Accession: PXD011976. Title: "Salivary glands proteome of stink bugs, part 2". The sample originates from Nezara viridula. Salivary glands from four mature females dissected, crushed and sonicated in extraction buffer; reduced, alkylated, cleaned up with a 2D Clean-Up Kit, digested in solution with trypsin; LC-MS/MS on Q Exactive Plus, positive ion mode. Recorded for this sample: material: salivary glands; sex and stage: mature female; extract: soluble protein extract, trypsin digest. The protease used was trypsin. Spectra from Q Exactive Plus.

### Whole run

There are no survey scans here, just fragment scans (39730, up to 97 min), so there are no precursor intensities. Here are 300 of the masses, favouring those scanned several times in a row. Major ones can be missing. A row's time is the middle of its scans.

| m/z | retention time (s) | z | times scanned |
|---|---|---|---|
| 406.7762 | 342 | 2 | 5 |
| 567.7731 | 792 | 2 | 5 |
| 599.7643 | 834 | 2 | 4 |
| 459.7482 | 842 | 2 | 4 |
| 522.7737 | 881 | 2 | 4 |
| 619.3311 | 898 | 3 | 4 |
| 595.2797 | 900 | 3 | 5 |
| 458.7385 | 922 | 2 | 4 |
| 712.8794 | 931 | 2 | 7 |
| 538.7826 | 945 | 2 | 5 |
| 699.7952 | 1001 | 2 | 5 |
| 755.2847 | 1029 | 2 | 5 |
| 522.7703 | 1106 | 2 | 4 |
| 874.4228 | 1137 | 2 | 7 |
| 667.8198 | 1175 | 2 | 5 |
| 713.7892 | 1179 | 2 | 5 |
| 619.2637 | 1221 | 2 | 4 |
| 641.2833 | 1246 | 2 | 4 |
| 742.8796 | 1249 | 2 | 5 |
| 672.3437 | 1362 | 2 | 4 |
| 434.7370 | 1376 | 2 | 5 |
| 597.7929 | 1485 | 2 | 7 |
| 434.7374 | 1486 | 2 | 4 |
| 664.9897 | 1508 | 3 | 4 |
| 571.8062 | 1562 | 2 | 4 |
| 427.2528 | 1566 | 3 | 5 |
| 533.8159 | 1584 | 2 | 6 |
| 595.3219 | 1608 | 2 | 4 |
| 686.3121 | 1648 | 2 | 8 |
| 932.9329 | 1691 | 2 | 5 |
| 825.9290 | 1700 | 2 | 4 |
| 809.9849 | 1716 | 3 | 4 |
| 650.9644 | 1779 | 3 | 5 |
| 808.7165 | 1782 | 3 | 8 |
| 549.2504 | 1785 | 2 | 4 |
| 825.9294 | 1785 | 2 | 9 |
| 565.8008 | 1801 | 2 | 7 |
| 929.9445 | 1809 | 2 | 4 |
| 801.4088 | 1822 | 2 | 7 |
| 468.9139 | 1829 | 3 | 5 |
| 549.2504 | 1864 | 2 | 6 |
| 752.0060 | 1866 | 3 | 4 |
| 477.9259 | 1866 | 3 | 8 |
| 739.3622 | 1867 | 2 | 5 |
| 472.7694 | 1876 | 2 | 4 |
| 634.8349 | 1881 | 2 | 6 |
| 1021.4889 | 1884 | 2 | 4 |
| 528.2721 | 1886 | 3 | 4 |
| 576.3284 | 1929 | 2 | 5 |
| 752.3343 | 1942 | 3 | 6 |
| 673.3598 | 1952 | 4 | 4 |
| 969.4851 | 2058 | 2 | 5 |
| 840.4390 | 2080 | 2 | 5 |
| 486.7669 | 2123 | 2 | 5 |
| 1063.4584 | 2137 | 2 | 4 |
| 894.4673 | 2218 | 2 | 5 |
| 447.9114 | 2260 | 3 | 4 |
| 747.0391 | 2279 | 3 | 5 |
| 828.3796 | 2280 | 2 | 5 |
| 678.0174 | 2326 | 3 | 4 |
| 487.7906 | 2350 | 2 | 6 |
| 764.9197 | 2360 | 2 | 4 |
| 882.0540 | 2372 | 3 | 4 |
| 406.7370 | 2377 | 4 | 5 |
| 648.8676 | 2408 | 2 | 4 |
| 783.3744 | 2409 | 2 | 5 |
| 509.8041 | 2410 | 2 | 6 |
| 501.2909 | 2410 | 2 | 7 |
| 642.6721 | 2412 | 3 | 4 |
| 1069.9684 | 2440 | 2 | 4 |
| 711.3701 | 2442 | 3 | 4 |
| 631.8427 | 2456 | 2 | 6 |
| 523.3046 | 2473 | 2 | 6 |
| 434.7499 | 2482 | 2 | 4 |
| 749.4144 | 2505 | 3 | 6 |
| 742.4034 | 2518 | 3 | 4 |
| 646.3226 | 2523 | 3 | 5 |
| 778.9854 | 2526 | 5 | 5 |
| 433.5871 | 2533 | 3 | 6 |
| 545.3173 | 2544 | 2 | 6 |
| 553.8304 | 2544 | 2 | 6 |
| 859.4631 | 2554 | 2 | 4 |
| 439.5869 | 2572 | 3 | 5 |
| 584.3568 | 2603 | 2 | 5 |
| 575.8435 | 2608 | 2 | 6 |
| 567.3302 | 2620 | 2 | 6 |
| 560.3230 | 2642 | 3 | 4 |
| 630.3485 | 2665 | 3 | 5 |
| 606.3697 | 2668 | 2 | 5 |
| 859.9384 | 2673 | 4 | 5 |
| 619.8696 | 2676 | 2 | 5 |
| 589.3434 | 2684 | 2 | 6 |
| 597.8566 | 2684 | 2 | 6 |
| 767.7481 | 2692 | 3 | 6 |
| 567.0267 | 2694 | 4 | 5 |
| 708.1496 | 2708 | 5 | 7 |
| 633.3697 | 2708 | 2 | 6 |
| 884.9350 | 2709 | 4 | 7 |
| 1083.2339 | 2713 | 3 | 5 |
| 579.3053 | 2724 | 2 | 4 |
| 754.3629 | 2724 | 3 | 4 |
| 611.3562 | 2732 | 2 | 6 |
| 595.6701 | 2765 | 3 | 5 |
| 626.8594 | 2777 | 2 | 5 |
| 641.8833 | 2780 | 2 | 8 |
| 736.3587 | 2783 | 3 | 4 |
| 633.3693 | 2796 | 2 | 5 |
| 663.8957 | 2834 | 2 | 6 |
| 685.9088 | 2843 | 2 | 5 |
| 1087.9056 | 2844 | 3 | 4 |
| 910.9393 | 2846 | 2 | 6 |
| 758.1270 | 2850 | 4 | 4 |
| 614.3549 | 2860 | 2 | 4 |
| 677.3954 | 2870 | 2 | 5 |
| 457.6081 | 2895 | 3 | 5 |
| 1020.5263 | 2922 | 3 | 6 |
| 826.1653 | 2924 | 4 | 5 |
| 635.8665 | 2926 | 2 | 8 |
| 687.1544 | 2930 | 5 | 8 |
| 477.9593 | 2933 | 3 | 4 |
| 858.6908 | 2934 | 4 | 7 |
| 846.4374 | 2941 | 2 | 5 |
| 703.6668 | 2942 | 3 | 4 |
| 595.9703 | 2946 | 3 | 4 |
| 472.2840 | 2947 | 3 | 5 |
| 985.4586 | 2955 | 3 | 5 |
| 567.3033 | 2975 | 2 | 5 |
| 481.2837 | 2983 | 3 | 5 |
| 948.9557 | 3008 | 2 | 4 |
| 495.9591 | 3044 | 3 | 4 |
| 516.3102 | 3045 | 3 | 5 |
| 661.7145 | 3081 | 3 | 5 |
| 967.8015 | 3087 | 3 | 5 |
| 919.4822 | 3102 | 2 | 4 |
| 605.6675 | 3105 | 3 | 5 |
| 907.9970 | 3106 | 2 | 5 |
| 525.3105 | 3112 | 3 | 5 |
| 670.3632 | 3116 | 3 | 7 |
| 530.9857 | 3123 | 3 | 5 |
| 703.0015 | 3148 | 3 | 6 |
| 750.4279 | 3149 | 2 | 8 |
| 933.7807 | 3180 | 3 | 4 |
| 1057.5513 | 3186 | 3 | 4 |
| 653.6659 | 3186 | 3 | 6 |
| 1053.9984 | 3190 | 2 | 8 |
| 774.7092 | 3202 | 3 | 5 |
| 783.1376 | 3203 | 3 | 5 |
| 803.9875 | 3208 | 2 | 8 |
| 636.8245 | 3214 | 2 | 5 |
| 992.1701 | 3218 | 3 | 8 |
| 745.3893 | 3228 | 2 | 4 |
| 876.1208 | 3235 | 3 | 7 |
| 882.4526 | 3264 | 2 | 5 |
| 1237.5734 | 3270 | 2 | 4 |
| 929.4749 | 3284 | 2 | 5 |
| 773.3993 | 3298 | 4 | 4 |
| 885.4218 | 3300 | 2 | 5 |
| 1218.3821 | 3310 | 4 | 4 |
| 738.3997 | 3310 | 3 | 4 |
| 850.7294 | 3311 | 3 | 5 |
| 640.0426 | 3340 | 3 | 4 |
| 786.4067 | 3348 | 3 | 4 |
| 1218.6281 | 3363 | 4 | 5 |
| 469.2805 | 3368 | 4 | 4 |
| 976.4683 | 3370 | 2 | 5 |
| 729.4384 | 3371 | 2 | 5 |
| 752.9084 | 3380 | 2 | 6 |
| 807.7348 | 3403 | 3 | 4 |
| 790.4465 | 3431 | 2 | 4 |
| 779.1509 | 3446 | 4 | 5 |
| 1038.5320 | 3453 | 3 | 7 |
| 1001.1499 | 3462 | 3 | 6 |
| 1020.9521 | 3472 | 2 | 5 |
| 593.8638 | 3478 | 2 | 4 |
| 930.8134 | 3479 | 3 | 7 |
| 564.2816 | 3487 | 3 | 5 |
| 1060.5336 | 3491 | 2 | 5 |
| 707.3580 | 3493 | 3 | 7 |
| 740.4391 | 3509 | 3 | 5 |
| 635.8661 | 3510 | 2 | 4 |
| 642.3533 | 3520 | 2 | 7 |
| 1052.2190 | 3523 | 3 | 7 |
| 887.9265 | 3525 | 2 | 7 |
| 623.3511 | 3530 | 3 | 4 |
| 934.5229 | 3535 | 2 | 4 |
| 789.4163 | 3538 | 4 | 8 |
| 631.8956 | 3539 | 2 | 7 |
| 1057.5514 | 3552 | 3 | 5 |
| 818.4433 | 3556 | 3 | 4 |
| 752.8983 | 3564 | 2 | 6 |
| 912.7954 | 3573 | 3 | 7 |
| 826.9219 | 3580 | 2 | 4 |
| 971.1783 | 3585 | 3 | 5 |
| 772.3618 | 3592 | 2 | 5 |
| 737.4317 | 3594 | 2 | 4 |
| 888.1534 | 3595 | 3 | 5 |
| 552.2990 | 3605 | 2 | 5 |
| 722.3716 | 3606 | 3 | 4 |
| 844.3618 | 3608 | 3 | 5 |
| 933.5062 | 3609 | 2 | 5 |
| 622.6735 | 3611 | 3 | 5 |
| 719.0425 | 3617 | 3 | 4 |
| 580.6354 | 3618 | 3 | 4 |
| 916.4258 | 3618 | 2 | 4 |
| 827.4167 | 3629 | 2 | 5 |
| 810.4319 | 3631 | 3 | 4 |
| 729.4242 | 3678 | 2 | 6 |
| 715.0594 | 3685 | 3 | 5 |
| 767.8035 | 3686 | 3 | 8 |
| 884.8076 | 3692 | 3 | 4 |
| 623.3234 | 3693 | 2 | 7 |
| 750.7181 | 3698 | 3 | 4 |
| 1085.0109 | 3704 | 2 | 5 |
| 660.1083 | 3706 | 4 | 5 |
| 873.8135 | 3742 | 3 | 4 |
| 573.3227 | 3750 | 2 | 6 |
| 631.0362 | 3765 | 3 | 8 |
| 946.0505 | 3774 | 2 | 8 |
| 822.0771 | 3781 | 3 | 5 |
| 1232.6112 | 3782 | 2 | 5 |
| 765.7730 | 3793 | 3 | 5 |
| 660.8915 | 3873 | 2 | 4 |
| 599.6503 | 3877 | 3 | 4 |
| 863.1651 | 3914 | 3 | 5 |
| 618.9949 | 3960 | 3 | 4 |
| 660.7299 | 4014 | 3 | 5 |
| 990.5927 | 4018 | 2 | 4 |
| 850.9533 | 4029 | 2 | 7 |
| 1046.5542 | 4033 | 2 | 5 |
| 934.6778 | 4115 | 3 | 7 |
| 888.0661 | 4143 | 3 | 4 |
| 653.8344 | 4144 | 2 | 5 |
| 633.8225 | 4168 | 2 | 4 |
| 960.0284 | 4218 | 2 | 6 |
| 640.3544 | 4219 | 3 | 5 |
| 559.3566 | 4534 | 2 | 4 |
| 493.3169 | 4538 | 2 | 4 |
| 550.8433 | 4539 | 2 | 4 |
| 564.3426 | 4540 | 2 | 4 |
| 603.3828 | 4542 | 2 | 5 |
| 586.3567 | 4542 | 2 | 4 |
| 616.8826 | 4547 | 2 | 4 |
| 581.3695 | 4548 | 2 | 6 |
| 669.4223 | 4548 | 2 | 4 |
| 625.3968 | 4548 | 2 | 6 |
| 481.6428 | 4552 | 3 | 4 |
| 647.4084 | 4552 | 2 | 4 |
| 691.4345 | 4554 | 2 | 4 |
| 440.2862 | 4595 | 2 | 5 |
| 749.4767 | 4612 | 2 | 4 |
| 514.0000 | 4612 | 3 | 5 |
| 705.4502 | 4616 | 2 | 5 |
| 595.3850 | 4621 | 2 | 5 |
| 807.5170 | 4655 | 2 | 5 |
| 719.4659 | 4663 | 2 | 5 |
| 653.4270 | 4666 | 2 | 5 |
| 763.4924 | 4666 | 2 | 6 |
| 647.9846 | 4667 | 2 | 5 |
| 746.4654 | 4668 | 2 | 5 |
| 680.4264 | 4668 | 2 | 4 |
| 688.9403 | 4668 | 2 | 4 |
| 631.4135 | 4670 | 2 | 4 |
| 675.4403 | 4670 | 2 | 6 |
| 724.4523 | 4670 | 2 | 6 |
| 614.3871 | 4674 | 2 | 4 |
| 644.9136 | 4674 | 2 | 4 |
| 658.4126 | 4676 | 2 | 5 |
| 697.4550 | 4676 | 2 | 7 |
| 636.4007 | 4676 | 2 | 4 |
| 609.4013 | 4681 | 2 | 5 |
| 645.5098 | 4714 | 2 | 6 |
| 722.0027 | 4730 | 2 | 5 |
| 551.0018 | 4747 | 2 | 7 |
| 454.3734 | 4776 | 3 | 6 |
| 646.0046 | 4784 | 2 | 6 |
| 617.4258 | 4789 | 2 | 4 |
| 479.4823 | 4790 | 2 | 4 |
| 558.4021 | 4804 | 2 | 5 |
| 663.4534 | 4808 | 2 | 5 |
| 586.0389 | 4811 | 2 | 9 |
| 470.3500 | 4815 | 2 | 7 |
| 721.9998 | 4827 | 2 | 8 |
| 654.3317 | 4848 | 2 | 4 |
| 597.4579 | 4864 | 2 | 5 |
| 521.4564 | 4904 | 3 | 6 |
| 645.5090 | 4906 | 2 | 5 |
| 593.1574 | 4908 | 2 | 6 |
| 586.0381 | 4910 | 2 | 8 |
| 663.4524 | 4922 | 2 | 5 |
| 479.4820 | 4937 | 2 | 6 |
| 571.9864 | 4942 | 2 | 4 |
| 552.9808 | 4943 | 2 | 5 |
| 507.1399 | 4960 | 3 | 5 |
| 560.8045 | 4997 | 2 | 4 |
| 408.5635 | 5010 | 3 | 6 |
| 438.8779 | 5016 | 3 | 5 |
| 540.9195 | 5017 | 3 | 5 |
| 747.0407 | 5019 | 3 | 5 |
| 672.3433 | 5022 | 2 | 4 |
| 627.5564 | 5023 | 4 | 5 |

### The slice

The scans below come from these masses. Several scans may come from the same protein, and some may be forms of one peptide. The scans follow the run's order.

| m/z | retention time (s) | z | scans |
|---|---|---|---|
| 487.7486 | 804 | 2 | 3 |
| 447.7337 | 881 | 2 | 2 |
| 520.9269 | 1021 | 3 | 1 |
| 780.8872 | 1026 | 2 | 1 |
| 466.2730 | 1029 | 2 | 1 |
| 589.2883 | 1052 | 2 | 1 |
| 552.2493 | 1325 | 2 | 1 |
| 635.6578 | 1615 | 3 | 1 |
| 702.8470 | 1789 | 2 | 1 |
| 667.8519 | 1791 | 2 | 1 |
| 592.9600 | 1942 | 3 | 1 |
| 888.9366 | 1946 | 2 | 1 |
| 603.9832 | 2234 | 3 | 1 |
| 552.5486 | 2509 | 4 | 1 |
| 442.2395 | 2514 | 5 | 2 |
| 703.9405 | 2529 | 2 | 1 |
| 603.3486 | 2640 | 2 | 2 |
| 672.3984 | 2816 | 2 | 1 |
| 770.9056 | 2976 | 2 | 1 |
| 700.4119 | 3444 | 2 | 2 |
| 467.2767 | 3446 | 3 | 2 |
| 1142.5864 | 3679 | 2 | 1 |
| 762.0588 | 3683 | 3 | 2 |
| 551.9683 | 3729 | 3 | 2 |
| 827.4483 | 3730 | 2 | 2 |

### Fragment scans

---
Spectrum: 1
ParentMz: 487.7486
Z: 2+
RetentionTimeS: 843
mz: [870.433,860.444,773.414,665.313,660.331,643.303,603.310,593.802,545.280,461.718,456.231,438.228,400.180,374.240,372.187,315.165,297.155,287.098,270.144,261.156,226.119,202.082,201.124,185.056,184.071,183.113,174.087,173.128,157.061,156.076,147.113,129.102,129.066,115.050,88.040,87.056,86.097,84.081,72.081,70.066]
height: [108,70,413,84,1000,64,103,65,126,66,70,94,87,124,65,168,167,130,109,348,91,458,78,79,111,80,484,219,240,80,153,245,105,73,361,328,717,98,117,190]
Peptide: NSLGNDINK
How sure: almost certain, 99%
Ions assigned: y1 at 147.113 | y2 at 261.156 | y3 at 374.240 | y5 at 603.310 | y6 at 660.331 | y7 at 773.414 | y8 at 860.444 | b2 at 202.082 | b3 at 315.165 | b4 at 372.187 | y1-H2O at 129.102 | y6-NH3 at 643.303 | b2-H2O at 184.071 | b2-NH3 at 185.056 | b3-H2O at 297.155 | a1 at 87.056 | a2 at 174.087 | internal-SL-CO at 173.128 | internal-SL-H2O at 183.113 | internal-SL at 201.124 | internal-GND at 287.098 | internal-LGND at 400.180 | immonium K-NH3 at 84.081 | immonium L/I at 86.097 | immonium D at 88.040

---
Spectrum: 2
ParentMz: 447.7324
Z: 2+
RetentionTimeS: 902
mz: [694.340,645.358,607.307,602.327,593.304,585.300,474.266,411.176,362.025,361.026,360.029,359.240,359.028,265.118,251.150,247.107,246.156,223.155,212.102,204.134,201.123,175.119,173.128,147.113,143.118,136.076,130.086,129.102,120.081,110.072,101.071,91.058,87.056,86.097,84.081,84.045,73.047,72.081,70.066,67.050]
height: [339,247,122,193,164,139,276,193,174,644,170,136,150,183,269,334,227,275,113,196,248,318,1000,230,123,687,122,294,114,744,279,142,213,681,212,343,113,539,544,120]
Peptide: SISPAYEK
How sure: about even, 50%
Runners-up: anything else (about even, 50%)
Ions assigned: y1 at 147.113 | y5 at 607.307 | y6 at 694.340 | b2 at 201.123 | y1-H2O at 129.102 | y1-NH3 at 130.086 | a2 at 173.128 | immonium P at 70.066 | immonium E-H2O at 84.045 | immonium K-NH3 at 84.081 | immonium L/I at 86.097 | immonium Y at 136.076

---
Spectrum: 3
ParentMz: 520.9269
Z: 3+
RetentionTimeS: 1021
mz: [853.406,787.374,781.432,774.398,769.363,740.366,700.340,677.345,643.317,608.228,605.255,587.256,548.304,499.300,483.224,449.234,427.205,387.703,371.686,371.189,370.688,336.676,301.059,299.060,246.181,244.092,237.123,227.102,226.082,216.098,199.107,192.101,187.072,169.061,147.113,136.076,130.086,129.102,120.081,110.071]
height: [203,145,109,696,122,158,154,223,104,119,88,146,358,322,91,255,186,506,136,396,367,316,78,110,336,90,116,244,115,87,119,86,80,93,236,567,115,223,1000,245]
Peptide: YTAHNLSPEVSNTK
How sure: almost certain, 99%
Ions assigned: y1 at 147.113 | y4 at 449.234 | y5 at 548.304 | y6 at 677.345 | y7 at 774.398 | y7²⁺ at 387.703 | b5 at 587.256 | b6 at 700.340 | b7 at 787.374 | y1-H2O at 129.102 | y1-NH3 at 130.086 | b7-H2O at 769.363 | a2 at 237.123 | internal-PE-CO at 199.107 | internal-NT at 216.098 | internal-PE at 227.102 | immonium H at 110.071 | immonium Y at 136.076

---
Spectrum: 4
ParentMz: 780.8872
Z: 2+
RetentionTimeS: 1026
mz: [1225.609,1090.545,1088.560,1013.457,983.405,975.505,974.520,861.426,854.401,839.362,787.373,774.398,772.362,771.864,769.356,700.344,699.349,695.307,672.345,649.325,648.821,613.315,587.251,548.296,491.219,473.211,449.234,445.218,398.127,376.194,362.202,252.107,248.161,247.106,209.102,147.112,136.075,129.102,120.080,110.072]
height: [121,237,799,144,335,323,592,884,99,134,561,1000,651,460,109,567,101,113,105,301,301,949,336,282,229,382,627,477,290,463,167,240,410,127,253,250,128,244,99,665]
Same neutral mass as scan 3, in a different charge state and at about the same time. Recurring here: that scan's b5, b6, b7, y1, y4, y5 and y7.
Peptide: YTAHNLSPEVSNTK
How sure: almost certain, 99%
Ions assigned: y1 at 147.112 | y2 at 248.161 | y3 at 362.202 | y4 at 449.234 | y5 at 548.296 | y7 at 774.398 | y8 at 861.426 | y9 at 974.520 | y10 at 1088.560 | y11 at 1225.609 | y11²⁺ at 613.315 | y12²⁺ at 648.821 | y13²⁺ at 699.349 | b4 at 473.211 | b5 at 587.251 | b6 at 700.344 | b7 at 787.373 | b9 at 1013.457 | y1-H2O at 129.102 | b2-H2O at 247.106 | b7-H2O at 769.356 | a4 at 445.218 | a6 at 672.345 | p-NH3²⁺ at 772.362 | internal-AH at 209.102 | internal-HN at 252.107 | immonium H at 110.072 | immonium Y at 136.075 | y12²⁺ M+1 at 649.325

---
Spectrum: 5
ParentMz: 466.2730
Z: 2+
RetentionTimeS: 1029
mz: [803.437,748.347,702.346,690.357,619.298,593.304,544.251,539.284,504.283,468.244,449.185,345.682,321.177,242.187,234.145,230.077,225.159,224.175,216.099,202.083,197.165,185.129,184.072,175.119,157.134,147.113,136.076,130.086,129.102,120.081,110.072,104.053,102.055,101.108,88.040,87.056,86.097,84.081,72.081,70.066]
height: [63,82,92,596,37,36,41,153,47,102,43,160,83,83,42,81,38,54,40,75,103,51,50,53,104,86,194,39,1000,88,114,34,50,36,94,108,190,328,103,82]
Peptide: KLPNANFK
How sure: almost certain, 99%
Ions assigned: y1 at 147.113 | y5 at 593.304 | y6 at 690.357 | y6²⁺ at 345.682 | y7 at 803.437 | b2 at 242.187 | y1-H2O at 129.102 | y1-NH3 at 130.086 | b2-H2O at 224.175 | b2-NH3 at 225.159 | a1 at 101.108 | internal-PNANF at 544.251 | immonium P at 70.066 | immonium K-NH3 at 84.081 | immonium L/I at 86.097 | immonium N at 87.056 | immonium F at 120.081

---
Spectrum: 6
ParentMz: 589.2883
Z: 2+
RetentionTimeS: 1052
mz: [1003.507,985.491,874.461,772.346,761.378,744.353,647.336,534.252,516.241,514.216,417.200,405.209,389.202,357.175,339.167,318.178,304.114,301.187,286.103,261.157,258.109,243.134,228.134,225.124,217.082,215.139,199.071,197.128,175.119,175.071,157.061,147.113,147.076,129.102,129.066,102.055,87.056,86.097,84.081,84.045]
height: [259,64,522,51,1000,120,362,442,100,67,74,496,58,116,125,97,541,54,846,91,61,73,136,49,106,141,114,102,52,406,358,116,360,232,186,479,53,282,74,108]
Peptide: SSEINLESGNK
How sure: almost certain, 99%
Ions assigned: y1 at 147.113 | y2 at 261.157 | y3 at 318.178 | y4 at 405.209 | y5 at 534.252 | y6 at 647.336 | y7 at 761.378 | y8 at 874.461 | y9 at 1003.507 | b2 at 175.071 | b3 at 304.114 | b4 at 417.200 | y1-H2O at 129.102 | y5-H2O at 516.241 | y7-NH3 at 744.353 | y9-H2O at 985.491 | b2-H2O at 157.061 | b3-H2O at 286.103 | b5-NH3 at 514.216 | a2 at 147.076 | a4 at 389.202 | internal-SE-H2O at 199.071 | internal-EI-CO at 215.139 | internal-SE at 217.082 | internal-EI-H2O at 225.124 | internal-IN at 228.134 | internal-EI at 243.134 | internal-EIN-H2O at 339.167 | internal-EIN at 357.175 | immonium E-H2O at 84.045 | immonium K-NH3 at 84.081 | immonium L/I at 86.097 | immonium N at 87.056 | immonium E at 102.055

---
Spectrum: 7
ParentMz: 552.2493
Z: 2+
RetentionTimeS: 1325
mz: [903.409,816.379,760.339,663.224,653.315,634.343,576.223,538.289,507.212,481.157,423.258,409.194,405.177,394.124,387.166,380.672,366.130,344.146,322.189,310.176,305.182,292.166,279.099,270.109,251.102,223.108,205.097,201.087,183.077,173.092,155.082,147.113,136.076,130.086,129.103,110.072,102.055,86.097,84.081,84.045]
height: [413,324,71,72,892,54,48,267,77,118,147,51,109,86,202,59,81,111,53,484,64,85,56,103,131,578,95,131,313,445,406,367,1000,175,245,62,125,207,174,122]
Peptide: EASYDDIYK
How sure: almost certain, 99%
Ions assigned: y1 at 147.113 | y2 at 310.176 | y3 at 423.258 | y4 at 538.289 | y5 at 653.315 | y6 at 816.379 | y7 at 903.409 | b2 at 201.087 | y1-H2O at 129.103 | y1-NH3 at 130.086 | y2-H2O at 292.166 | b2-H2O at 183.077 | b3-H2O at 270.109 | b6-H2O at 663.224 | a1 at 102.055 | a2 at 173.092 | internal-SY-CO at 223.108 | internal-SY at 251.102 | internal-YD at 279.099 | internal-DDI at 344.146 | internal-SYD at 366.130 | internal-YDD at 394.124 | internal-SYDD at 481.157 | internal-YDDI at 507.212 | immonium E-H2O at 84.045 | immonium K-NH3 at 84.081 | immonium L/I at 86.097 | immonium Y at 136.076
Probably co-isolated: ALHHADDPYDTITGK, 3+, precursor 551.93. Ions: y3 at 305.182 | b3 at 322.189 | y6 at 634.343 | b7 at 760.339

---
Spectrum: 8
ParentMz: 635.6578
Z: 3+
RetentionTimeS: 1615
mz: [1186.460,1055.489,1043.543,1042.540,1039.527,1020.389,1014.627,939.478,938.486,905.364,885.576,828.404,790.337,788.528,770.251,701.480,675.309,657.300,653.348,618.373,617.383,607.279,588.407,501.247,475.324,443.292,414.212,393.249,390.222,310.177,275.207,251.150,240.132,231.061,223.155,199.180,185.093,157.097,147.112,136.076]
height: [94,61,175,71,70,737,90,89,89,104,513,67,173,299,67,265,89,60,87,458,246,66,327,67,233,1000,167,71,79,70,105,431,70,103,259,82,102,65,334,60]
Peptide: HLYSSSDDDPSILSIKK
How sure: almost certain, 99%
Ions assigned: y1 at 147.112 | y2 at 275.207 | y4 at 475.324 | y5 at 588.407 | y7 at 788.528 | y8 at 885.576 | y8²⁺ at 443.292 | b2 at 251.150 | b3 at 414.212 | b4 at 501.247 | b6 at 675.309 | b7 at 790.337 | b8 at 905.364 | b9 at 1020.389 | b6-H2O at 657.300 | b11-H2O at 1186.460 | a2 at 223.155 | internal-PS-CO at 157.097 | internal-PS at 185.093 | internal-DD at 231.061 | immonium Y at 136.076

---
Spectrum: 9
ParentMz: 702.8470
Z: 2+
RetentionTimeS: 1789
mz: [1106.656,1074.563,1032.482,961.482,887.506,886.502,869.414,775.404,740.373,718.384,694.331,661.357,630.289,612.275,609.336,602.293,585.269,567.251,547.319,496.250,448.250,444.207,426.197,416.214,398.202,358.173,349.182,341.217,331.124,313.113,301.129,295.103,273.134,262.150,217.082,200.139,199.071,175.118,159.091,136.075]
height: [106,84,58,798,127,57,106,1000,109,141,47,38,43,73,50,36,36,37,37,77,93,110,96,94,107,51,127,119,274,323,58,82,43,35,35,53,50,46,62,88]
Peptide: ESNLWGGNVVSSR
How sure: almost certain, 99%
Ions assigned: y1 at 175.118 | y2 at 262.150 | y3 at 349.182 | y4 at 448.250 | y5 at 547.319 | y6 at 661.357 | y7 at 718.384 | y8 at 775.404 | y9 at 961.482 | y10 at 1074.563 | b2 at 217.082 | b3 at 331.124 | b4 at 444.207 | b5 at 630.289 | b2-H2O at 199.071 | b3-H2O at 313.113 | b4-H2O at 426.197 | b5-H2O at 612.275 | a4 at 416.214 | a5 at 602.293 | p-NH3²⁺ at 694.331 | internal-WGG at 301.129 | immonium W at 159.091
Probably co-isolated: DSGNYEMITGYR, 2+, precursor 703.31. Ions: y4 at 496.250 | y5 at 609.336 | y6 at 740.373 | y7 at 869.414 | y8 at 1032.482

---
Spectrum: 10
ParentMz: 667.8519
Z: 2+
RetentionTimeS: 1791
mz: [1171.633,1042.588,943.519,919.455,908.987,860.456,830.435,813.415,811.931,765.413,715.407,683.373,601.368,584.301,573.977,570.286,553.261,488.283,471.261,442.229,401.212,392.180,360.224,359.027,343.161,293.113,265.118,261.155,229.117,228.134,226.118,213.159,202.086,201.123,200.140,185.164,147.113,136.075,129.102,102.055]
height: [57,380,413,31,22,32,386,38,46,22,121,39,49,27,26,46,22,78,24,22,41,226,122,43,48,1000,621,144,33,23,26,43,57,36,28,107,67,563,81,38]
Peptide: YEVIDNLQVNK
How sure: almost certain, 99%
Ions assigned: y1 at 147.113 | y2 at 261.155 | y3 at 360.224 | y4 at 488.283 | y5 at 601.368 | y6 at 715.407 | y7 at 830.435 | y8 at 943.519 | y9 at 1042.588 | y10 at 1171.633 | b2 at 293.113 | b3 at 392.180 | y1-H2O at 129.102 | y7-NH3 at 813.415 | a2 at 265.118 | internal-VI-CO at 185.164 | internal-NL-CO at 200.140 | internal-EV-CO at 201.123 | internal-VI at 213.159 | internal-NL at 228.134 | internal-EV at 229.117 | internal-IDN at 343.161 | internal-VIDN at 442.229 | immonium E at 102.055 | immonium Y at 136.075

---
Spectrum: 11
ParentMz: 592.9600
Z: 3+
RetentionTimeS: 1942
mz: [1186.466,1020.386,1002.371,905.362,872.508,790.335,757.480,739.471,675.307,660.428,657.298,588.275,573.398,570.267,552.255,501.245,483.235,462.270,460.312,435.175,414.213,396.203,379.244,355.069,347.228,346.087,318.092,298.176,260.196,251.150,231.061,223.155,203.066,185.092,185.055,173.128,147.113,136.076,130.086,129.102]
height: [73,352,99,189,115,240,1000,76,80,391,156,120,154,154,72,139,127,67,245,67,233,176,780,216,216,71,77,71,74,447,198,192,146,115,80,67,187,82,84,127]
Against scan 8, the neutral mass is about 128.09 Da lighter. Recurring here: that scan's b2, b3, b4, b6, b7, b8, b9 and y1. Moved by the same mass, divided by the ion's charge: that scan's y4 to 347.228 (y3 here), y5 to 460.312 (y4 here), y7 to 660.428 (y6 here), y8 to 757.480 (y7 here), y8²⁺ to 379.244 (y7²⁺ here).
Peptide: HLYSSSDDDPSILSIK
How sure: almost certain, 99%
Ions assigned: y1 at 147.113 | y2 at 260.196 | y3 at 347.228 | y4 at 460.312 | y5 at 573.398 | y6 at 660.428 | y7 at 757.480 | y7²⁺ at 379.244 | y8 at 872.508 | b2 at 251.150 | b3 at 414.213 | b4 at 501.245 | b5 at 588.275 | b6 at 675.307 | b7 at 790.335 | b8 at 905.362 | b9 at 1020.386 | y1-H2O at 129.102 | y1-NH3 at 130.086 | y7-H2O at 739.471 | b3-H2O at 396.203 | b4-H2O at 483.235 | b5-H2O at 570.267 | b6-H2O at 657.298 | b9-H2O at 1002.371 | b11-H2O at 1186.466 | a2 at 223.155 | internal-SD-H2O at 185.055 | internal-PS at 185.092 | internal-SD at 203.066 | internal-DD at 231.061 | internal-PSI at 298.176 | internal-SDD at 318.092 | internal-DDD at 346.087 | immonium Y at 136.076

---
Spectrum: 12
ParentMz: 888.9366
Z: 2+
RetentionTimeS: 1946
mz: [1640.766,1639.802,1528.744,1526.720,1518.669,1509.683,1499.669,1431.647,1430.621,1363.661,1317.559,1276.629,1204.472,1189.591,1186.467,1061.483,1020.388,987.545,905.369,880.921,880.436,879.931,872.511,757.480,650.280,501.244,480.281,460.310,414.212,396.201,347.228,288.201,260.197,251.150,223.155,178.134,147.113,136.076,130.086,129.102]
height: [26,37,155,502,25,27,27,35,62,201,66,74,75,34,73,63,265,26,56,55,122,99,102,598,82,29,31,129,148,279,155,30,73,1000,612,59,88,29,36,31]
The same neutral mass as scan 11, at another charge and at about the same time. The peaks in common include scan 11's b8, b9, y1, y2, y3, y4, y7 and y8.
Peptide: HLYSSSDDDPSILSIK
How sure: almost certain, 99%
Ions assigned: y1 at 147.113 | y2 at 260.197 | y3 at 347.228 | y4 at 460.310 | y7 at 757.480 | y8 at 872.511 | y11 at 1189.591 | y12 at 1276.629 | y13 at 1363.661 | y14 at 1526.720 | y15 at 1639.802 | b2 at 251.150 | b3 at 414.212 | b4 at 501.244 | b8 at 905.369 | b9 at 1020.388 | b11 at 1204.472 | b12 at 1317.559 | y1-H2O at 129.102 | y1-NH3 at 130.086 | y14-NH3 at 1509.683 | b3-H2O at 396.201 | b11-H2O at 1186.467 | b12-H2O²⁺ at 650.280 | b14-H2O at 1499.669 | a2 at 223.155 | p-H2O²⁺ at 879.931 | immonium Y at 136.076 | p-H2O²⁺ M+1 at 880.436

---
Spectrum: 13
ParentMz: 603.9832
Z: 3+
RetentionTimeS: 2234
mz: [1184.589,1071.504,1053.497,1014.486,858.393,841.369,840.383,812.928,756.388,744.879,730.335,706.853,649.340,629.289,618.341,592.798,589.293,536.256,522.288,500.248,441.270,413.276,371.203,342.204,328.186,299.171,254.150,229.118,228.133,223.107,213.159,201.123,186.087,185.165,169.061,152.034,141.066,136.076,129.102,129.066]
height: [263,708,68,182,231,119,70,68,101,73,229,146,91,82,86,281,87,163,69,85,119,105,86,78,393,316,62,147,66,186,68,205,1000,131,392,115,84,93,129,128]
Peptide: GQLVDILGGVQTEESHK
How sure: almost certain, 99%
Ions assigned: y3 at 371.203 | y4 at 500.248 | y5 at 629.289 | y6 at 730.335 | y7 at 858.393 | y9 at 1014.486 | y10 at 1071.504 | y10²⁺ at 536.256 | y11 at 1184.589 | y11²⁺ at 592.798 | y12²⁺ at 649.340 | y13²⁺ at 706.853 | y14²⁺ at 756.388 | y15²⁺ at 812.928 | b2 at 186.087 | b3 at 299.171 | y1-H2O at 129.102 | y7-H2O at 840.383 | y7-NH3 at 841.369 | y10-H2O at 1053.497 | b2-NH3 at 169.061 | internal-LV-CO at 185.165 | internal-DI-CO at 201.123 | internal-LV at 213.159 | internal-VQ at 228.133 | internal-DI at 229.118 | internal-LVD at 328.186 | internal-DIL at 342.204 | internal-LVDI at 441.270

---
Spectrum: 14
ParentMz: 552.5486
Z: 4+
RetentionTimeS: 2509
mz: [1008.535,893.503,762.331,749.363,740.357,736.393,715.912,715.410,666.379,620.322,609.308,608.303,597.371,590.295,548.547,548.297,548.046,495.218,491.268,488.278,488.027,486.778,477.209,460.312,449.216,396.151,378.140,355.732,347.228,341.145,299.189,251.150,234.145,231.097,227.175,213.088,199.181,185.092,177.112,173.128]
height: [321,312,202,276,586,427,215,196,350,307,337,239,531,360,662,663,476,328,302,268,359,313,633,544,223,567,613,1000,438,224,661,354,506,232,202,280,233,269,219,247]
Peptide: EEHVLKPSLSDFDIHILSK
How sure: almost certain, 99%
Ions assigned: y2 at 234.145 | y3 at 347.228 | y4 at 460.312 | y5 at 597.371 | y5²⁺ at 299.189 | y6²⁺ at 355.732 | y8²⁺ at 486.778 | y13³⁺ at 491.268 | y17⁴⁺ at 488.027 | b3 at 396.151 | b4 at 495.218 | b5 at 608.303 | b6 at 736.393 | b13²⁺ at 749.363 | b3-H2O at 378.140 | b4-H2O at 477.209 | b5-H2O at 590.295 | b11-H2O²⁺ at 609.308 | b13-H2O²⁺ at 740.357 | a2 at 231.097 | p-H2O⁴⁺ at 548.046 | internal-PS at 185.092 | internal-IL-CO at 199.181 | internal-IL at 227.175 | internal-IH at 251.150 | y17⁴⁺ M+1 at 488.278 | p-H2O⁴⁺ M+1 at 548.297 | p-H2O⁴⁺ M+2 at 548.547

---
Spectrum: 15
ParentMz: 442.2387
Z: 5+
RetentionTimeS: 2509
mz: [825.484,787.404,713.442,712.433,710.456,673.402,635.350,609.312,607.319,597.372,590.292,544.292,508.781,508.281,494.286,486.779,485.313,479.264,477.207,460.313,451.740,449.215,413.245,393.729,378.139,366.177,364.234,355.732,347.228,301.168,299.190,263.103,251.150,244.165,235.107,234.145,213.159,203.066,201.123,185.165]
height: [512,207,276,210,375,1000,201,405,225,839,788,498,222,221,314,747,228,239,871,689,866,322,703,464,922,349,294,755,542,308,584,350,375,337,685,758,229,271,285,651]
Same neutral mass as scan 14, in a different charge state and at about the same time. Recurring here: scan 14's y2, y3, y4, y5, y5²⁺, y6²⁺ and y8²⁺.
Peptide: EEHVLKPSLSDFDIHILSK
How sure: highly likely, 90%
Ions assigned: y2 at 234.145 | y3 at 347.228 | y4 at 460.313 | y5 at 597.372 | y5²⁺ at 299.190 | y6 at 710.456 | y6²⁺ at 355.732 | y7 at 825.484 | y7²⁺ at 413.245 | y8²⁺ at 486.779 | y9²⁺ at 544.292 | y11-H2O²⁺ at 635.350 | b3-H2O at 378.139 | b4-H2O at 477.207 | b5-H2O at 590.292 | b8-H2O²⁺ at 451.740 | b9-H2O²⁺ at 508.281 | b11-H2O²⁺ at 609.312 | internal-VL-CO at 185.165 | internal-SL at 201.123 | internal-SD at 203.066 | internal-VL at 213.159 | internal-DF-CO at 235.107 | internal-IH at 251.150 | internal-DF at 263.103 | internal-IHI at 364.234 | internal-EHV at 366.177 | internal-EHVL at 479.264 | b9-H2O²⁺ M+1 at 508.781

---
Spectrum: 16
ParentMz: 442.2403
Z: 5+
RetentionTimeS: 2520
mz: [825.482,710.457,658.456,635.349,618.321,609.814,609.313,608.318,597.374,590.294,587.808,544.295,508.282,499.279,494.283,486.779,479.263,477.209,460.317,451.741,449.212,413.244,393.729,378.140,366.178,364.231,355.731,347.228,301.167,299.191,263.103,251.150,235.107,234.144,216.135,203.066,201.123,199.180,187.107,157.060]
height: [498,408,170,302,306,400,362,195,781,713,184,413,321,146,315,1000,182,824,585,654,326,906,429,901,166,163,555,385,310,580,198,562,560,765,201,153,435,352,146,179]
The same neutral mass as scan 14, in a different charge state and at about the same time. Recurring here: scan 14's y2, y3, y4, y5, y5²⁺, y6²⁺ and y8²⁺.
Peptide: EEHVLKPSLSDFDIHILSK
How sure: almost certain, 99%
Ions assigned: y2 at 234.144 | y3 at 347.228 | y4 at 460.317 | y5 at 597.374 | y5²⁺ at 299.191 | y6 at 710.457 | y6²⁺ at 355.731 | y7 at 825.482 | y7²⁺ at 413.244 | y8²⁺ at 486.779 | y9²⁺ at 544.295 | y10²⁺ at 587.808 | b11²⁺ at 618.321 | y2-H2O at 216.135 | y11-H2O²⁺ at 635.349 | b3-H2O at 378.140 | b4-H2O at 477.209 | b5-H2O at 590.294 | b8-H2O²⁺ at 451.741 | b9-H2O²⁺ at 508.282 | b11-H2O²⁺ at 609.313 | internal-SL at 201.123 | internal-SD at 203.066 | internal-DF-CO at 235.107 | internal-IH at 251.150 | internal-DF at 263.103 | internal-IHI at 364.231 | internal-EHV at 366.178 | internal-EHVL at 479.263 | b11-H2O²⁺ M+1 at 609.814

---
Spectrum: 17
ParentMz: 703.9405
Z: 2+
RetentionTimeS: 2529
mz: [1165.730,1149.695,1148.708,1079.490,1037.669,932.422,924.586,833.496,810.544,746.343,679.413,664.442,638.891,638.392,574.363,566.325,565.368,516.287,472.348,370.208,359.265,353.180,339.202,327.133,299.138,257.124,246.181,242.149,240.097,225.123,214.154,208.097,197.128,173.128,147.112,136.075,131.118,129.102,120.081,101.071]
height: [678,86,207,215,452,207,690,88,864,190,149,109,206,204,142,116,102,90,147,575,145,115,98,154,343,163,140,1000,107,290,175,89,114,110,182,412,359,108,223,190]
Peptide: IQQINPQLLLVK
How sure: almost certain, 99%
Ions assigned: y1 at 147.112 | y2 at 246.181 | y3 at 359.265 | y4 at 472.348 | y7 at 810.544 | y8 at 924.586 | y9 at 1037.669 | y10 at 1165.730 | b2 at 242.149 | b3 at 370.208 | y1-H2O at 129.102 | y10-NH3 at 1148.708 | b2-NH3 at 225.123 | b3-NH3 at 353.180 | a2 at 214.154 | internal-QQ at 257.124 | internal-PQL at 339.202 | internal-PQLLL at 565.368 | internal-PQLLLV at 664.442 | immonium Q at 101.071

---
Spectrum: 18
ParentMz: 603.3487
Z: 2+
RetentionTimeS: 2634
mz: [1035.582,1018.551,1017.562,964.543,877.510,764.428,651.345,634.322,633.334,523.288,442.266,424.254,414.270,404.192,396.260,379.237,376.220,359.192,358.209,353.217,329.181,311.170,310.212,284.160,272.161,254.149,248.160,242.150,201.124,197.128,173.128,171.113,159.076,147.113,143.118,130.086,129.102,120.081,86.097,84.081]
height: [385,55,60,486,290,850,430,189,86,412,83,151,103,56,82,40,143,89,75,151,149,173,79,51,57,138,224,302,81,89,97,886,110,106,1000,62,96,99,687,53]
Peptide: GLASLLQFQTK
How sure: almost certain, 99%
Ions assigned: y1 at 147.113 | y2 at 248.160 | y3 at 376.220 | y4 at 523.288 | y5 at 651.345 | y6 at 764.428 | y7 at 877.510 | y8 at 964.543 | y9 at 1035.582 | b2 at 171.113 | b3 at 242.150 | b4 at 329.181 | b5 at 442.266 | y1-H2O at 129.102 | y1-NH3 at 130.086 | y3-H2O at 358.209 | y3-NH3 at 359.192 | y5-H2O at 633.334 | y5-NH3 at 634.322 | y9-H2O at 1017.562 | y9-NH3 at 1018.551 | b4-H2O at 311.170 | b5-H2O at 424.254 | a2 at 143.118 | a5 at 414.270 | internal-AS at 159.076 | internal-SL-CO at 173.128 | internal-SL at 201.124 | internal-LAS-H2O at 254.149 | internal-LAS at 272.161 | internal-QFQ at 404.192 | immonium K-NH3 at 84.081 | immonium L/I at 86.097 | immonium F at 120.081

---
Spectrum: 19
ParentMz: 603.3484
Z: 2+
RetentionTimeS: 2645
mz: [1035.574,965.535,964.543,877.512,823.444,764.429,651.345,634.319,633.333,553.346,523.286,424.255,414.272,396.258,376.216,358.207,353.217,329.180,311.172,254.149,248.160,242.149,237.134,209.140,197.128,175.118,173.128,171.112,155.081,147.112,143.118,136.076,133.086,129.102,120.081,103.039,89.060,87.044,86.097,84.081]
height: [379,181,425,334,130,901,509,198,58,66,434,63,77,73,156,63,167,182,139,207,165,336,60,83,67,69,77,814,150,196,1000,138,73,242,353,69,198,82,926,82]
The same precursor as scan 18 and at about the same time. The peaks in common include that scan's y2, y3, y4, y5, y6, y7, y8 and y9.
Peptide: GLASLLQFQTK
How sure: almost certain, 99%
Ions assigned: y1 at 147.112 | y2 at 248.160 | y3 at 376.216 | y4 at 523.286 | y5 at 651.345 | y6 at 764.429 | y7 at 877.512 | y8 at 964.543 | y9 at 1035.574 | b2 at 171.112 | b3 at 242.149 | b4 at 329.180 | y1-H2O at 129.102 | y3-H2O at 358.207 | y5-H2O at 633.333 | y5-NH3 at 634.319 | b4-H2O at 311.172 | b5-H2O at 424.255 | a2 at 143.118 | immonium K-NH3 at 84.081 | immonium L/I at 86.097 | immonium F at 120.081

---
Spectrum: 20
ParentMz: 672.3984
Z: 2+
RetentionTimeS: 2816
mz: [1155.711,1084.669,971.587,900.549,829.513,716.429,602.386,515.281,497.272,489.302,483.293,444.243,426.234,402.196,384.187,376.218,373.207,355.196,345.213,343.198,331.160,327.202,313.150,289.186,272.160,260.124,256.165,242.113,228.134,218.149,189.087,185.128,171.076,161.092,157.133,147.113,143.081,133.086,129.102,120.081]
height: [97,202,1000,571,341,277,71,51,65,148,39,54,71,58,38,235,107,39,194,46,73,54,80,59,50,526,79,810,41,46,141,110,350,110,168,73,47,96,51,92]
Peptide: TSAIAALNILSAAK
How sure: almost certain, 99%
Ions assigned: y1 at 147.113 | y2 at 218.149 | y3 at 289.186 | y4 at 376.218 | y5 at 489.302 | y6 at 602.386 | y7 at 716.429 | y8 at 829.513 | y9 at 900.549 | y10 at 971.587 | y11 at 1084.669 | y12 at 1155.711 | b2 at 189.087 | b3 at 260.124 | b4 at 373.207 | b5 at 444.243 | b6 at 515.281 | y1-H2O at 129.102 | y3-NH3 at 272.160 | b2-H2O at 171.076 | b3-H2O at 242.113 | b4-H2O at 355.196 | b5-H2O at 426.234 | b6-H2O at 497.272 | a2 at 161.092 | a4 at 345.213 | internal-AA at 143.081 | internal-AI-CO at 157.133 | internal-AI at 185.128 | internal-LN at 228.134 | internal-AIA at 256.165 | internal-AIAA at 327.202 | internal-SAIA at 343.198

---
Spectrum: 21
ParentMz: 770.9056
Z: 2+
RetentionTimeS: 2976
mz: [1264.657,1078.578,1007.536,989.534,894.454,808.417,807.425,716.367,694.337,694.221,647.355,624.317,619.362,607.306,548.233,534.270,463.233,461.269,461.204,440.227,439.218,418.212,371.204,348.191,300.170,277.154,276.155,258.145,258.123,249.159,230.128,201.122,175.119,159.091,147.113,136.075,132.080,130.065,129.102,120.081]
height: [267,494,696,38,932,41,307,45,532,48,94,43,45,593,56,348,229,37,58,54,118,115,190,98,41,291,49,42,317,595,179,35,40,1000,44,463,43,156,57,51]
Peptide: YLWALSISPAYEK
How sure: almost certain, 99%
Ions assigned: y1 at 147.113 | y2 at 276.155 | y3 at 439.218 | y5 at 607.306 | y6 at 694.337 | y7 at 807.425 | y8 at 894.454 | y9 at 1007.536 | y10 at 1078.578 | y11 at 1264.657 | b2 at 277.154 | b3 at 463.233 | b4 at 534.270 | b5 at 647.355 | y1-H2O at 129.102 | y2-H2O at 258.145 | y9-H2O at 989.534 | y11-NH3²⁺ at 624.317 | b6-H2O at 716.367 | a2 at 249.159 | a5 at 619.362 | internal-LS at 201.122 | internal-WA-CO at 230.128 | internal-WA at 258.123 | internal-LW at 300.170 | internal-LWA at 371.204 | internal-PAYE at 461.204 | immonium Y at 136.075 | immonium W at 159.091

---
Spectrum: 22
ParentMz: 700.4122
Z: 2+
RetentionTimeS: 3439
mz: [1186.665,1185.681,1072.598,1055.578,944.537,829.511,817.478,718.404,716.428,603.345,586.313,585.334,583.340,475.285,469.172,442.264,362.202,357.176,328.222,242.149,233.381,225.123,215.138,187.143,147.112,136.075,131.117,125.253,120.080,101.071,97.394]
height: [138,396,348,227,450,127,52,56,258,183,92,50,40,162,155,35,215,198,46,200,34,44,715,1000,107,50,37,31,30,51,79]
Peptide: TIIQDLLQLSQK
How sure: almost certain, 99%
Ions assigned: y1 at 147.112 | y3 at 362.202 | y4 at 475.285 | y5 at 603.345 | y6 at 716.428 | y7 at 829.511 | y8 at 944.537 | y9 at 1072.598 | y10 at 1185.681 | b2 at 215.138 | b3 at 328.222 | y5-H2O at 585.334 | y5-NH3 at 586.313 | y9-NH3 at 1055.578 | a2 at 187.143 | internal-IQ at 242.149 | internal-IQD at 357.176 | internal-LQLS at 442.264 | immonium Q at 101.071

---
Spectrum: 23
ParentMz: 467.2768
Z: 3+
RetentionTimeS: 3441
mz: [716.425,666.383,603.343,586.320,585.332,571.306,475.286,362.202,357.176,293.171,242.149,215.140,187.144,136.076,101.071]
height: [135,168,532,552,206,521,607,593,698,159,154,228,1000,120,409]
The same neutral mass as scan 22, at another charge and at about the same time. Recurring here: scan 22's b2, y3, y4, y5 and y6.
Peptide: TIIQDLLQLSQK
How sure: almost certain, 99%
Ions assigned: y3 at 362.202 | y4 at 475.286 | y5 at 603.343 | y6 at 716.425 | b2 at 215.140 | b5 at 571.306 | y5-H2O at 585.332 | y5-NH3 at 586.320 | y5-H2O²⁺ at 293.171 | b6-H2O at 666.383 | a2 at 187.144 | internal-IQ at 242.149 | internal-IQD at 357.176 | immonium Q at 101.071

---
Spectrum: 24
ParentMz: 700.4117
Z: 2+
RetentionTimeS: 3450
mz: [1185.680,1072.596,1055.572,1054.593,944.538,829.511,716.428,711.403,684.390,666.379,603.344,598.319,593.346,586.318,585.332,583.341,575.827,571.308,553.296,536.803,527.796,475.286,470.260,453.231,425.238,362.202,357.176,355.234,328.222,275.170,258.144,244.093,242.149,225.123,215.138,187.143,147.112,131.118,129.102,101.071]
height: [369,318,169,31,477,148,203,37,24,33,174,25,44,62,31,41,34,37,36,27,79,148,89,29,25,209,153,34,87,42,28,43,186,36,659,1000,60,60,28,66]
Same neutral mass as scan 23, at another charge and at about the same time. Shared peaks include that scan's b2, b5, y3, y4, y5 and y6.
Peptide: TIIQDLLQLSQK
How sure: almost certain, 99%
Ions assigned: y1 at 147.112 | y2 at 275.170 | y3 at 362.202 | y4 at 475.286 | y5 at 603.344 | y6 at 716.428 | y7 at 829.511 | y8 at 944.538 | y9 at 1072.596 | y9²⁺ at 536.803 | y10 at 1185.680 | y10²⁺ at 593.346 | b2 at 215.138 | b3 at 328.222 | b5 at 571.308 | b6 at 684.390 | y1-H2O at 129.102 | y2-NH3 at 258.144 | y5-H2O at 585.332 | y5-NH3 at 586.318 | y9-H2O at 1054.593 | y9-NH3 at 1055.572 | y9-H2O²⁺ at 527.796 | b5-H2O at 553.296 | b6-H2O at 666.379 | a2 at 187.143 | internal-IQ at 242.149 | internal-QD at 244.093 | internal-IIQ at 355.234 | internal-IQD at 357.176 | internal-IIQD at 470.260 | immonium Q at 101.071

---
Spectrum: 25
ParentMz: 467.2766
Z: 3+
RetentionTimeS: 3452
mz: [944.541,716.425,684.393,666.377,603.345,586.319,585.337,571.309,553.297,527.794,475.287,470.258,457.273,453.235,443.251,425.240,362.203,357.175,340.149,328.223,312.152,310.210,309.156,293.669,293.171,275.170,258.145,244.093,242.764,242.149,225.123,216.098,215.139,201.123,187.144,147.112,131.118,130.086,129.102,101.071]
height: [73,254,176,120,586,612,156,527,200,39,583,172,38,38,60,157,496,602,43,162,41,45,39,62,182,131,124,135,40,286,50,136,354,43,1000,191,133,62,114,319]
Same precursor as scan 23 and at about the same time. Recurring here: scan 23's b2, b5, y3, y4, y5 and y6.
Peptide: TIIQDLLQLSQK
How sure: almost certain, 99%
Ions assigned: y1 at 147.112 | y2 at 275.170 | y3 at 362.203 | y4 at 475.287 | y5 at 603.345 | y6 at 716.425 | y8 at 944.541 | b2 at 215.139 | b3 at 328.223 | b5 at 571.309 | b6 at 684.393 | y1-H2O at 129.102 | y1-NH3 at 130.086 | y2-NH3 at 258.145 | y4-H2O at 457.273 | y5-H2O at 585.337 | y5-NH3 at 586.319 | y5-H2O²⁺ at 293.171 | y9-H2O²⁺ at 527.794 | b3-H2O at 310.210 | b5-H2O at 553.297 | b6-H2O at 666.377 | a2 at 187.144 | internal-LS at 201.123 | internal-SQ at 216.098 | internal-IQ at 242.149 | internal-QD at 244.093 | internal-IQD at 357.175 | internal-IIQD at 470.258 | immonium Q at 101.071

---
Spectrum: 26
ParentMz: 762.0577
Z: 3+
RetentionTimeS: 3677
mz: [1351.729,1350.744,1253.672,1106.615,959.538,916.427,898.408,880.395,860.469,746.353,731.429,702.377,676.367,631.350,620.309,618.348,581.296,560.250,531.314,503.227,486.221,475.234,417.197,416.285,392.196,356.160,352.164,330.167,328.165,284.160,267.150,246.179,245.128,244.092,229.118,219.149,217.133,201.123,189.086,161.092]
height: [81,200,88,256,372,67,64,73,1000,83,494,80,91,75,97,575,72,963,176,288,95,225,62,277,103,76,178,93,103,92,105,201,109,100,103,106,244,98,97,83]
Peptide: STLDSIESTPFFVEISDGIVK
How sure: almost certain, 99%
Ions assigned: y2 at 246.179 | y4 at 416.285 | y5 at 531.314 | y6 at 618.348 | y7 at 731.429 | y8 at 860.469 | y9 at 959.538 | y10 at 1106.615 | y11 at 1253.672 | y12 at 1350.744 | b2 at 189.086 | b4 at 417.197 | b7 at 746.353 | b3-H2O at 284.160 | b5-H2O at 486.221 | b9-H2O at 916.427 | a2 at 161.092 | internal-SI at 201.123 | internal-PF-CO at 217.133 | internal-LD at 229.118 | internal-PF at 245.128 | internal-TLD at 330.167 | internal-PFF at 392.196 | internal-PFFVE at 620.309

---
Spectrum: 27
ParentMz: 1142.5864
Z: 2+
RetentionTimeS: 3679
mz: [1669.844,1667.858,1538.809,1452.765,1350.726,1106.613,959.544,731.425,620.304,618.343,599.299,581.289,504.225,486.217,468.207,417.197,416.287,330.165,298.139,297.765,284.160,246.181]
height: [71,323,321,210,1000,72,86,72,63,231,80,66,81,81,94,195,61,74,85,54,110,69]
Same neutral mass as scan 26, in a different charge state and at about the same time. Recurring here: that scan's b4, y2, y4, y6, y7, y9, y10 and y12.
Peptide: STLDSIESTPFFVEISDGIVK
How sure: almost certain, 99%
Ions assigned: y2 at 246.181 | y4 at 416.287 | y6 at 618.343 | y7 at 731.425 | y9 at 959.544 | y10 at 1106.613 | y12 at 1350.726 | y14 at 1538.809 | y15 at 1667.858 | b4 at 417.197 | b5 at 504.225 | b3-H2O at 284.160 | b5-H2O at 486.217 | b6-H2O at 599.299 | internal-TLD at 330.165 | internal-PFFVE at 620.304

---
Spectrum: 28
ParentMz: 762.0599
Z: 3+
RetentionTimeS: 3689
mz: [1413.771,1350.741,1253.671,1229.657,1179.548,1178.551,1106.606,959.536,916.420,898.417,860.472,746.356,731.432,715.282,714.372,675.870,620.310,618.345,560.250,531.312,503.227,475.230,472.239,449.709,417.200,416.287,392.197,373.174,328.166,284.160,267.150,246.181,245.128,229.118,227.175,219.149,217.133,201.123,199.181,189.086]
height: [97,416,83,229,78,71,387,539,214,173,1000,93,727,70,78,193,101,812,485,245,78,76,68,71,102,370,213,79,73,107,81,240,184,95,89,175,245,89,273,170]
Same neutral mass as scan 27, in a different charge state and at about the same time. The peaks in common include that scan's b4, y2, y4, y6, y7, y9, y10 and y12.
Peptide: STLDSIESTPFFVEISDGIVK
How sure: almost certain, 99%
Ions assigned: y2 at 246.181 | y4 at 416.287 | y5 at 531.312 | y6 at 618.345 | y7 at 731.432 | y8 at 860.472 | y9 at 959.536 | y10 at 1106.606 | y11 at 1253.671 | y12 at 1350.741 | y12²⁺ at 675.870 | b2 at 189.086 | b4 at 417.200 | b7 at 746.356 | b11 at 1178.551 | b3-H2O at 284.160 | b9-H2O at 916.420 | internal-SI at 201.123 | internal-PF-CO at 217.133 | internal-LD at 229.118 | internal-PF at 245.128 | internal-ISDG at 373.174 | internal-PFF at 392.197 | internal-PFFVE at 620.310 | b11 M+1 at 1179.548

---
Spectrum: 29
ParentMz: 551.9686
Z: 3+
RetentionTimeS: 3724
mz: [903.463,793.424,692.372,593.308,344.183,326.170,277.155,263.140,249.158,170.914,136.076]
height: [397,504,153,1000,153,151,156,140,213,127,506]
Peptide: LYETLIQTVSSMIR
How sure: highly likely, 90%
Ions assigned: y5 at 593.308 | y6 at 692.372 | y7 at 793.424 | b2 at 277.155 | y8-H2O at 903.463 | a2 at 249.158 | internal-ETL-H2O at 326.170 | internal-ETL at 344.183 | immonium Y at 136.076

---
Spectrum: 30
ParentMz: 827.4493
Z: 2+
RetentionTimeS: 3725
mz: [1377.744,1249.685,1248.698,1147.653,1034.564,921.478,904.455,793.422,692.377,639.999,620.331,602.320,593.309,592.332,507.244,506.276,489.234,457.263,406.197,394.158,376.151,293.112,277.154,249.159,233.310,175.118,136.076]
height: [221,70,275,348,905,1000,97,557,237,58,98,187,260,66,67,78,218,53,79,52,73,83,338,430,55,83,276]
Same neutral mass as scan 29, in a different charge state and at about the same time. Shared peaks include scan 29's b2, y5, y6 and y7.
Peptide: LYETLIQTVSSMIR
How sure: almost certain, 99%
Ions assigned: y1 at 175.118 | y4 at 506.276 | y5 at 593.309 | y6 at 692.377 | y7 at 793.422 | y8 at 921.478 | y9 at 1034.564 | y10 at 1147.653 | y11 at 1248.698 | y12 at 1377.744 | b2 at 277.154 | b3 at 406.197 | b4 at 507.244 | b5 at 620.331 | y8-NH3 at 904.455 | b4-H2O at 489.234 | b5-H2O at 602.320 | a2 at 249.159 | a5 at 592.332 | internal-YE at 293.112 | internal-YET-H2O at 376.151 | internal-YET at 394.158 | internal-ETLI at 457.263 | immonium Y at 136.076

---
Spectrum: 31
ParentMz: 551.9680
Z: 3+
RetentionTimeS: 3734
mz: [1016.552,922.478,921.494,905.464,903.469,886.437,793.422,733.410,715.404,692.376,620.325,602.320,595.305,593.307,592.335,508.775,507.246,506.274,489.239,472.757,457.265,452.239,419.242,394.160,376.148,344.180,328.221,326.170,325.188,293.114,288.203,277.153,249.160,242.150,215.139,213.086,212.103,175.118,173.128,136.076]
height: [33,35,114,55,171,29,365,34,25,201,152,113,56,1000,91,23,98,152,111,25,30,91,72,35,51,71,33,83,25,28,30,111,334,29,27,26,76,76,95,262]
The same precursor as scan 29 and at about the same time. The peaks in common include that scan's b2, y5, y6 and y7.
Peptide: LYETLIQTVSSMIR
How sure: almost certain, 99%
Ions assigned: y1 at 175.118 | y2 at 288.203 | y3 at 419.242 | y4 at 506.274 | y5 at 593.307 | y6 at 692.376 | y7 at 793.422 | b2 at 277.153 | b4 at 507.246 | b5 at 620.325 | b6 at 733.410 | y8-H2O at 903.469 | y8-H2O²⁺ at 452.239 | y9-H2O at 1016.552 | y9-H2O²⁺ at 508.775 | b4-H2O at 489.239 | b5-H2O at 602.320 | b6-H2O at 715.404 | a2 at 249.160 | a5 at 592.335 | internal-TL at 215.139 | internal-IQ at 242.150 | internal-YE at 293.114 | internal-ETL-H2O at 326.170 | internal-TLI at 328.221 | internal-ETL at 344.180 | internal-YET-H2O at 376.148 | internal-YET at 394.160 | internal-ETLI at 457.265 | immonium Y at 136.076

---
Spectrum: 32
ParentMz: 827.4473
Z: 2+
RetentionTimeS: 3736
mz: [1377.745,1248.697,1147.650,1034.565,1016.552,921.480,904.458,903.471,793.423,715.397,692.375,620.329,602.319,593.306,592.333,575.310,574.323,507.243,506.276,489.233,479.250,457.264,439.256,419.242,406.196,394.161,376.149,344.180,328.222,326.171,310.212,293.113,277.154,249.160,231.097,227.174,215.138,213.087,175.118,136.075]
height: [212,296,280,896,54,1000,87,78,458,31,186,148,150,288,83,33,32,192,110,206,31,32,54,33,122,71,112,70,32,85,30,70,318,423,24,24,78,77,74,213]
Same neutral mass as scan 31, at another charge and at about the same time. Shared peaks include scan 31's b4, b5, y1, y3, y4, y5, y6 and y7.
Peptide: LYETLIQTVSSMIR
How sure: almost certain, 99%
Ions assigned: y1 at 175.118 | y3 at 419.242 | y4 at 506.276 | y5 at 593.306 | y6 at 692.375 | y7 at 793.423 | y8 at 921.480 | y9 at 1034.565 | y10 at 1147.650 | y10²⁺ at 574.323 | y11 at 1248.697 | y12 at 1377.745 | b2 at 277.154 | b3 at 406.196 | b4 at 507.243 | b5 at 620.329 | y8-H2O at 903.471 | y8-NH3 at 904.458 | y9-H2O at 1016.552 | b4-H2O at 489.233 | b5-H2O at 602.319 | b6-H2O at 715.397 | a2 at 249.160 | a4 at 479.250 | a5 at 592.333 | internal-ET-H2O at 213.087 | internal-TL at 215.138 | internal-LI at 227.174 | internal-ET at 231.097 | internal-YE at 293.113 | internal-TLI-H2O at 310.212 | internal-ETL-H2O at 326.171 | internal-TLI at 328.222 | internal-ETL at 344.180 | internal-YET-H2O at 376.149 | internal-YET at 394.161 | internal-ETLI at 457.264 | immonium Y at 136.075

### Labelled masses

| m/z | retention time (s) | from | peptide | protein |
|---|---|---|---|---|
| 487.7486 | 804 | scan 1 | NSLGNDINK | Vitellogenin domain-containing protein (A0A9P0HSY0) |
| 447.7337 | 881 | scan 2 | SISPAYEK (only a guess) | Vitellogenin domain-containing protein (A0A9P0HSY0), if the peptide is right |
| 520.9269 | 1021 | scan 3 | YTAHNLSPEVSNTK | Vitellogenin domain-containing protein (A0A9P0HSY0) |
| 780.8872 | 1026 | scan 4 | YTAHNLSPEVSNTK | Vitellogenin domain-containing protein (A0A9P0HSY0) |
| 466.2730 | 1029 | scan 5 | KLPNANFK | Vitellogenin domain-containing protein (A0A9P0HSY0) |
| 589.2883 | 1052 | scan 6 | SSEINLESGNK | Vitellogenin domain-containing protein (A0A9P0HSY0) |
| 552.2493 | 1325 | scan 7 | EASYDDIYK | Vitellogenin domain-containing protein (A0A9P0HSY0) |
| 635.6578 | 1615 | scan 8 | HLYSSSDDDPSILSIKK | Vitellogenin domain-containing protein (A0A9P0HSY0) |
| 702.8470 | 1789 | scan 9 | ESNLWGGNVVSSR | Vitellogenin domain-containing protein (A0A9P0HSY0) |
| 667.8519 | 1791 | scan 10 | YEVIDNLQVNK | Vitellogenin domain-containing protein (A0A9P0HSY0) |
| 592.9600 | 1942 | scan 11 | HLYSSSDDDPSILSIK | Vitellogenin domain-containing protein (A0A9P0HSY0) |
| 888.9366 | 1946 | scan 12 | HLYSSSDDDPSILSIK | Vitellogenin domain-containing protein (A0A9P0HSY0) |
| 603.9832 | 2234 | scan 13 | GQLVDILGGVQTEESHK | Vitellogenin domain-containing protein (A0A9P0HSY0) |
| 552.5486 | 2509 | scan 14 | EEHVLKPSLSDFDIHILSK | Vitellogenin domain-containing protein (A0A9P0HSY0) |
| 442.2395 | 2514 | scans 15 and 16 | EEHVLKPSLSDFDIHILSK | Vitellogenin domain-containing protein (A0A9P0HSY0) |
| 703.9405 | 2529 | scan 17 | IQQINPQLLLVK | Vitellogenin domain-containing protein (A0A9P0HSY0) |
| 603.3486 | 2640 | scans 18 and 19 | GLASLLQFQTK | Vitellogenin domain-containing protein (A0A9P0HSY0) |
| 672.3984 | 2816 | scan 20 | TSAIAALNILSAAK | Vitellogenin domain-containing protein (A0A9P0HSY0) |
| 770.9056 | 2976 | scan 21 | YLWALSISPAYEK | Vitellogenin domain-containing protein (A0A9P0HSY0) |
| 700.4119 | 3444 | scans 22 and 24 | TIIQDLLQLSQK | Vitellogenin domain-containing protein (A0A9P0HSY0) |
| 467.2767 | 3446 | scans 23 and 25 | TIIQDLLQLSQK | Vitellogenin domain-containing protein (A0A9P0HSY0) |
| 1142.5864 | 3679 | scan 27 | STLDSIESTPFFVEISDGIVK | Vitellogenin domain-containing protein (A0A9P0HSY0) |
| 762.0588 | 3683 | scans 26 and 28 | STLDSIESTPFFVEISDGIVK | Vitellogenin domain-containing protein (A0A9P0HSY0) |
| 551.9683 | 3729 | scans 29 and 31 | LYETLIQTVSSMIR | Vitellogenin domain-containing protein (A0A9P0HSY0) |
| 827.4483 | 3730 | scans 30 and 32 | LYETLIQTVSSMIR | Vitellogenin domain-containing protein (A0A9P0HSY0) |

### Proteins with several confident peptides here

- Scans 1, 3, 4, 5, 6, 7, 8, 9, 10, 11, 12, 13, 14, 15, 16, 17, 18, 19, 20, 21, 22, 23, 24, 25, 26, 27, 28, 29, 30, 31 and 32: 18 peptides of Vitellogenin domain-containing protein (NEZAVI_LOCUS15020, A0A9P0HSY0). These scans cover residues 59-70, 82-89, 93-141, 158-168, 178-201, 209-227, 240-248, 261-274, 302-324, 336-352, 373-397 and 404-417 of its 862 residues. Scan 2 may belong here too.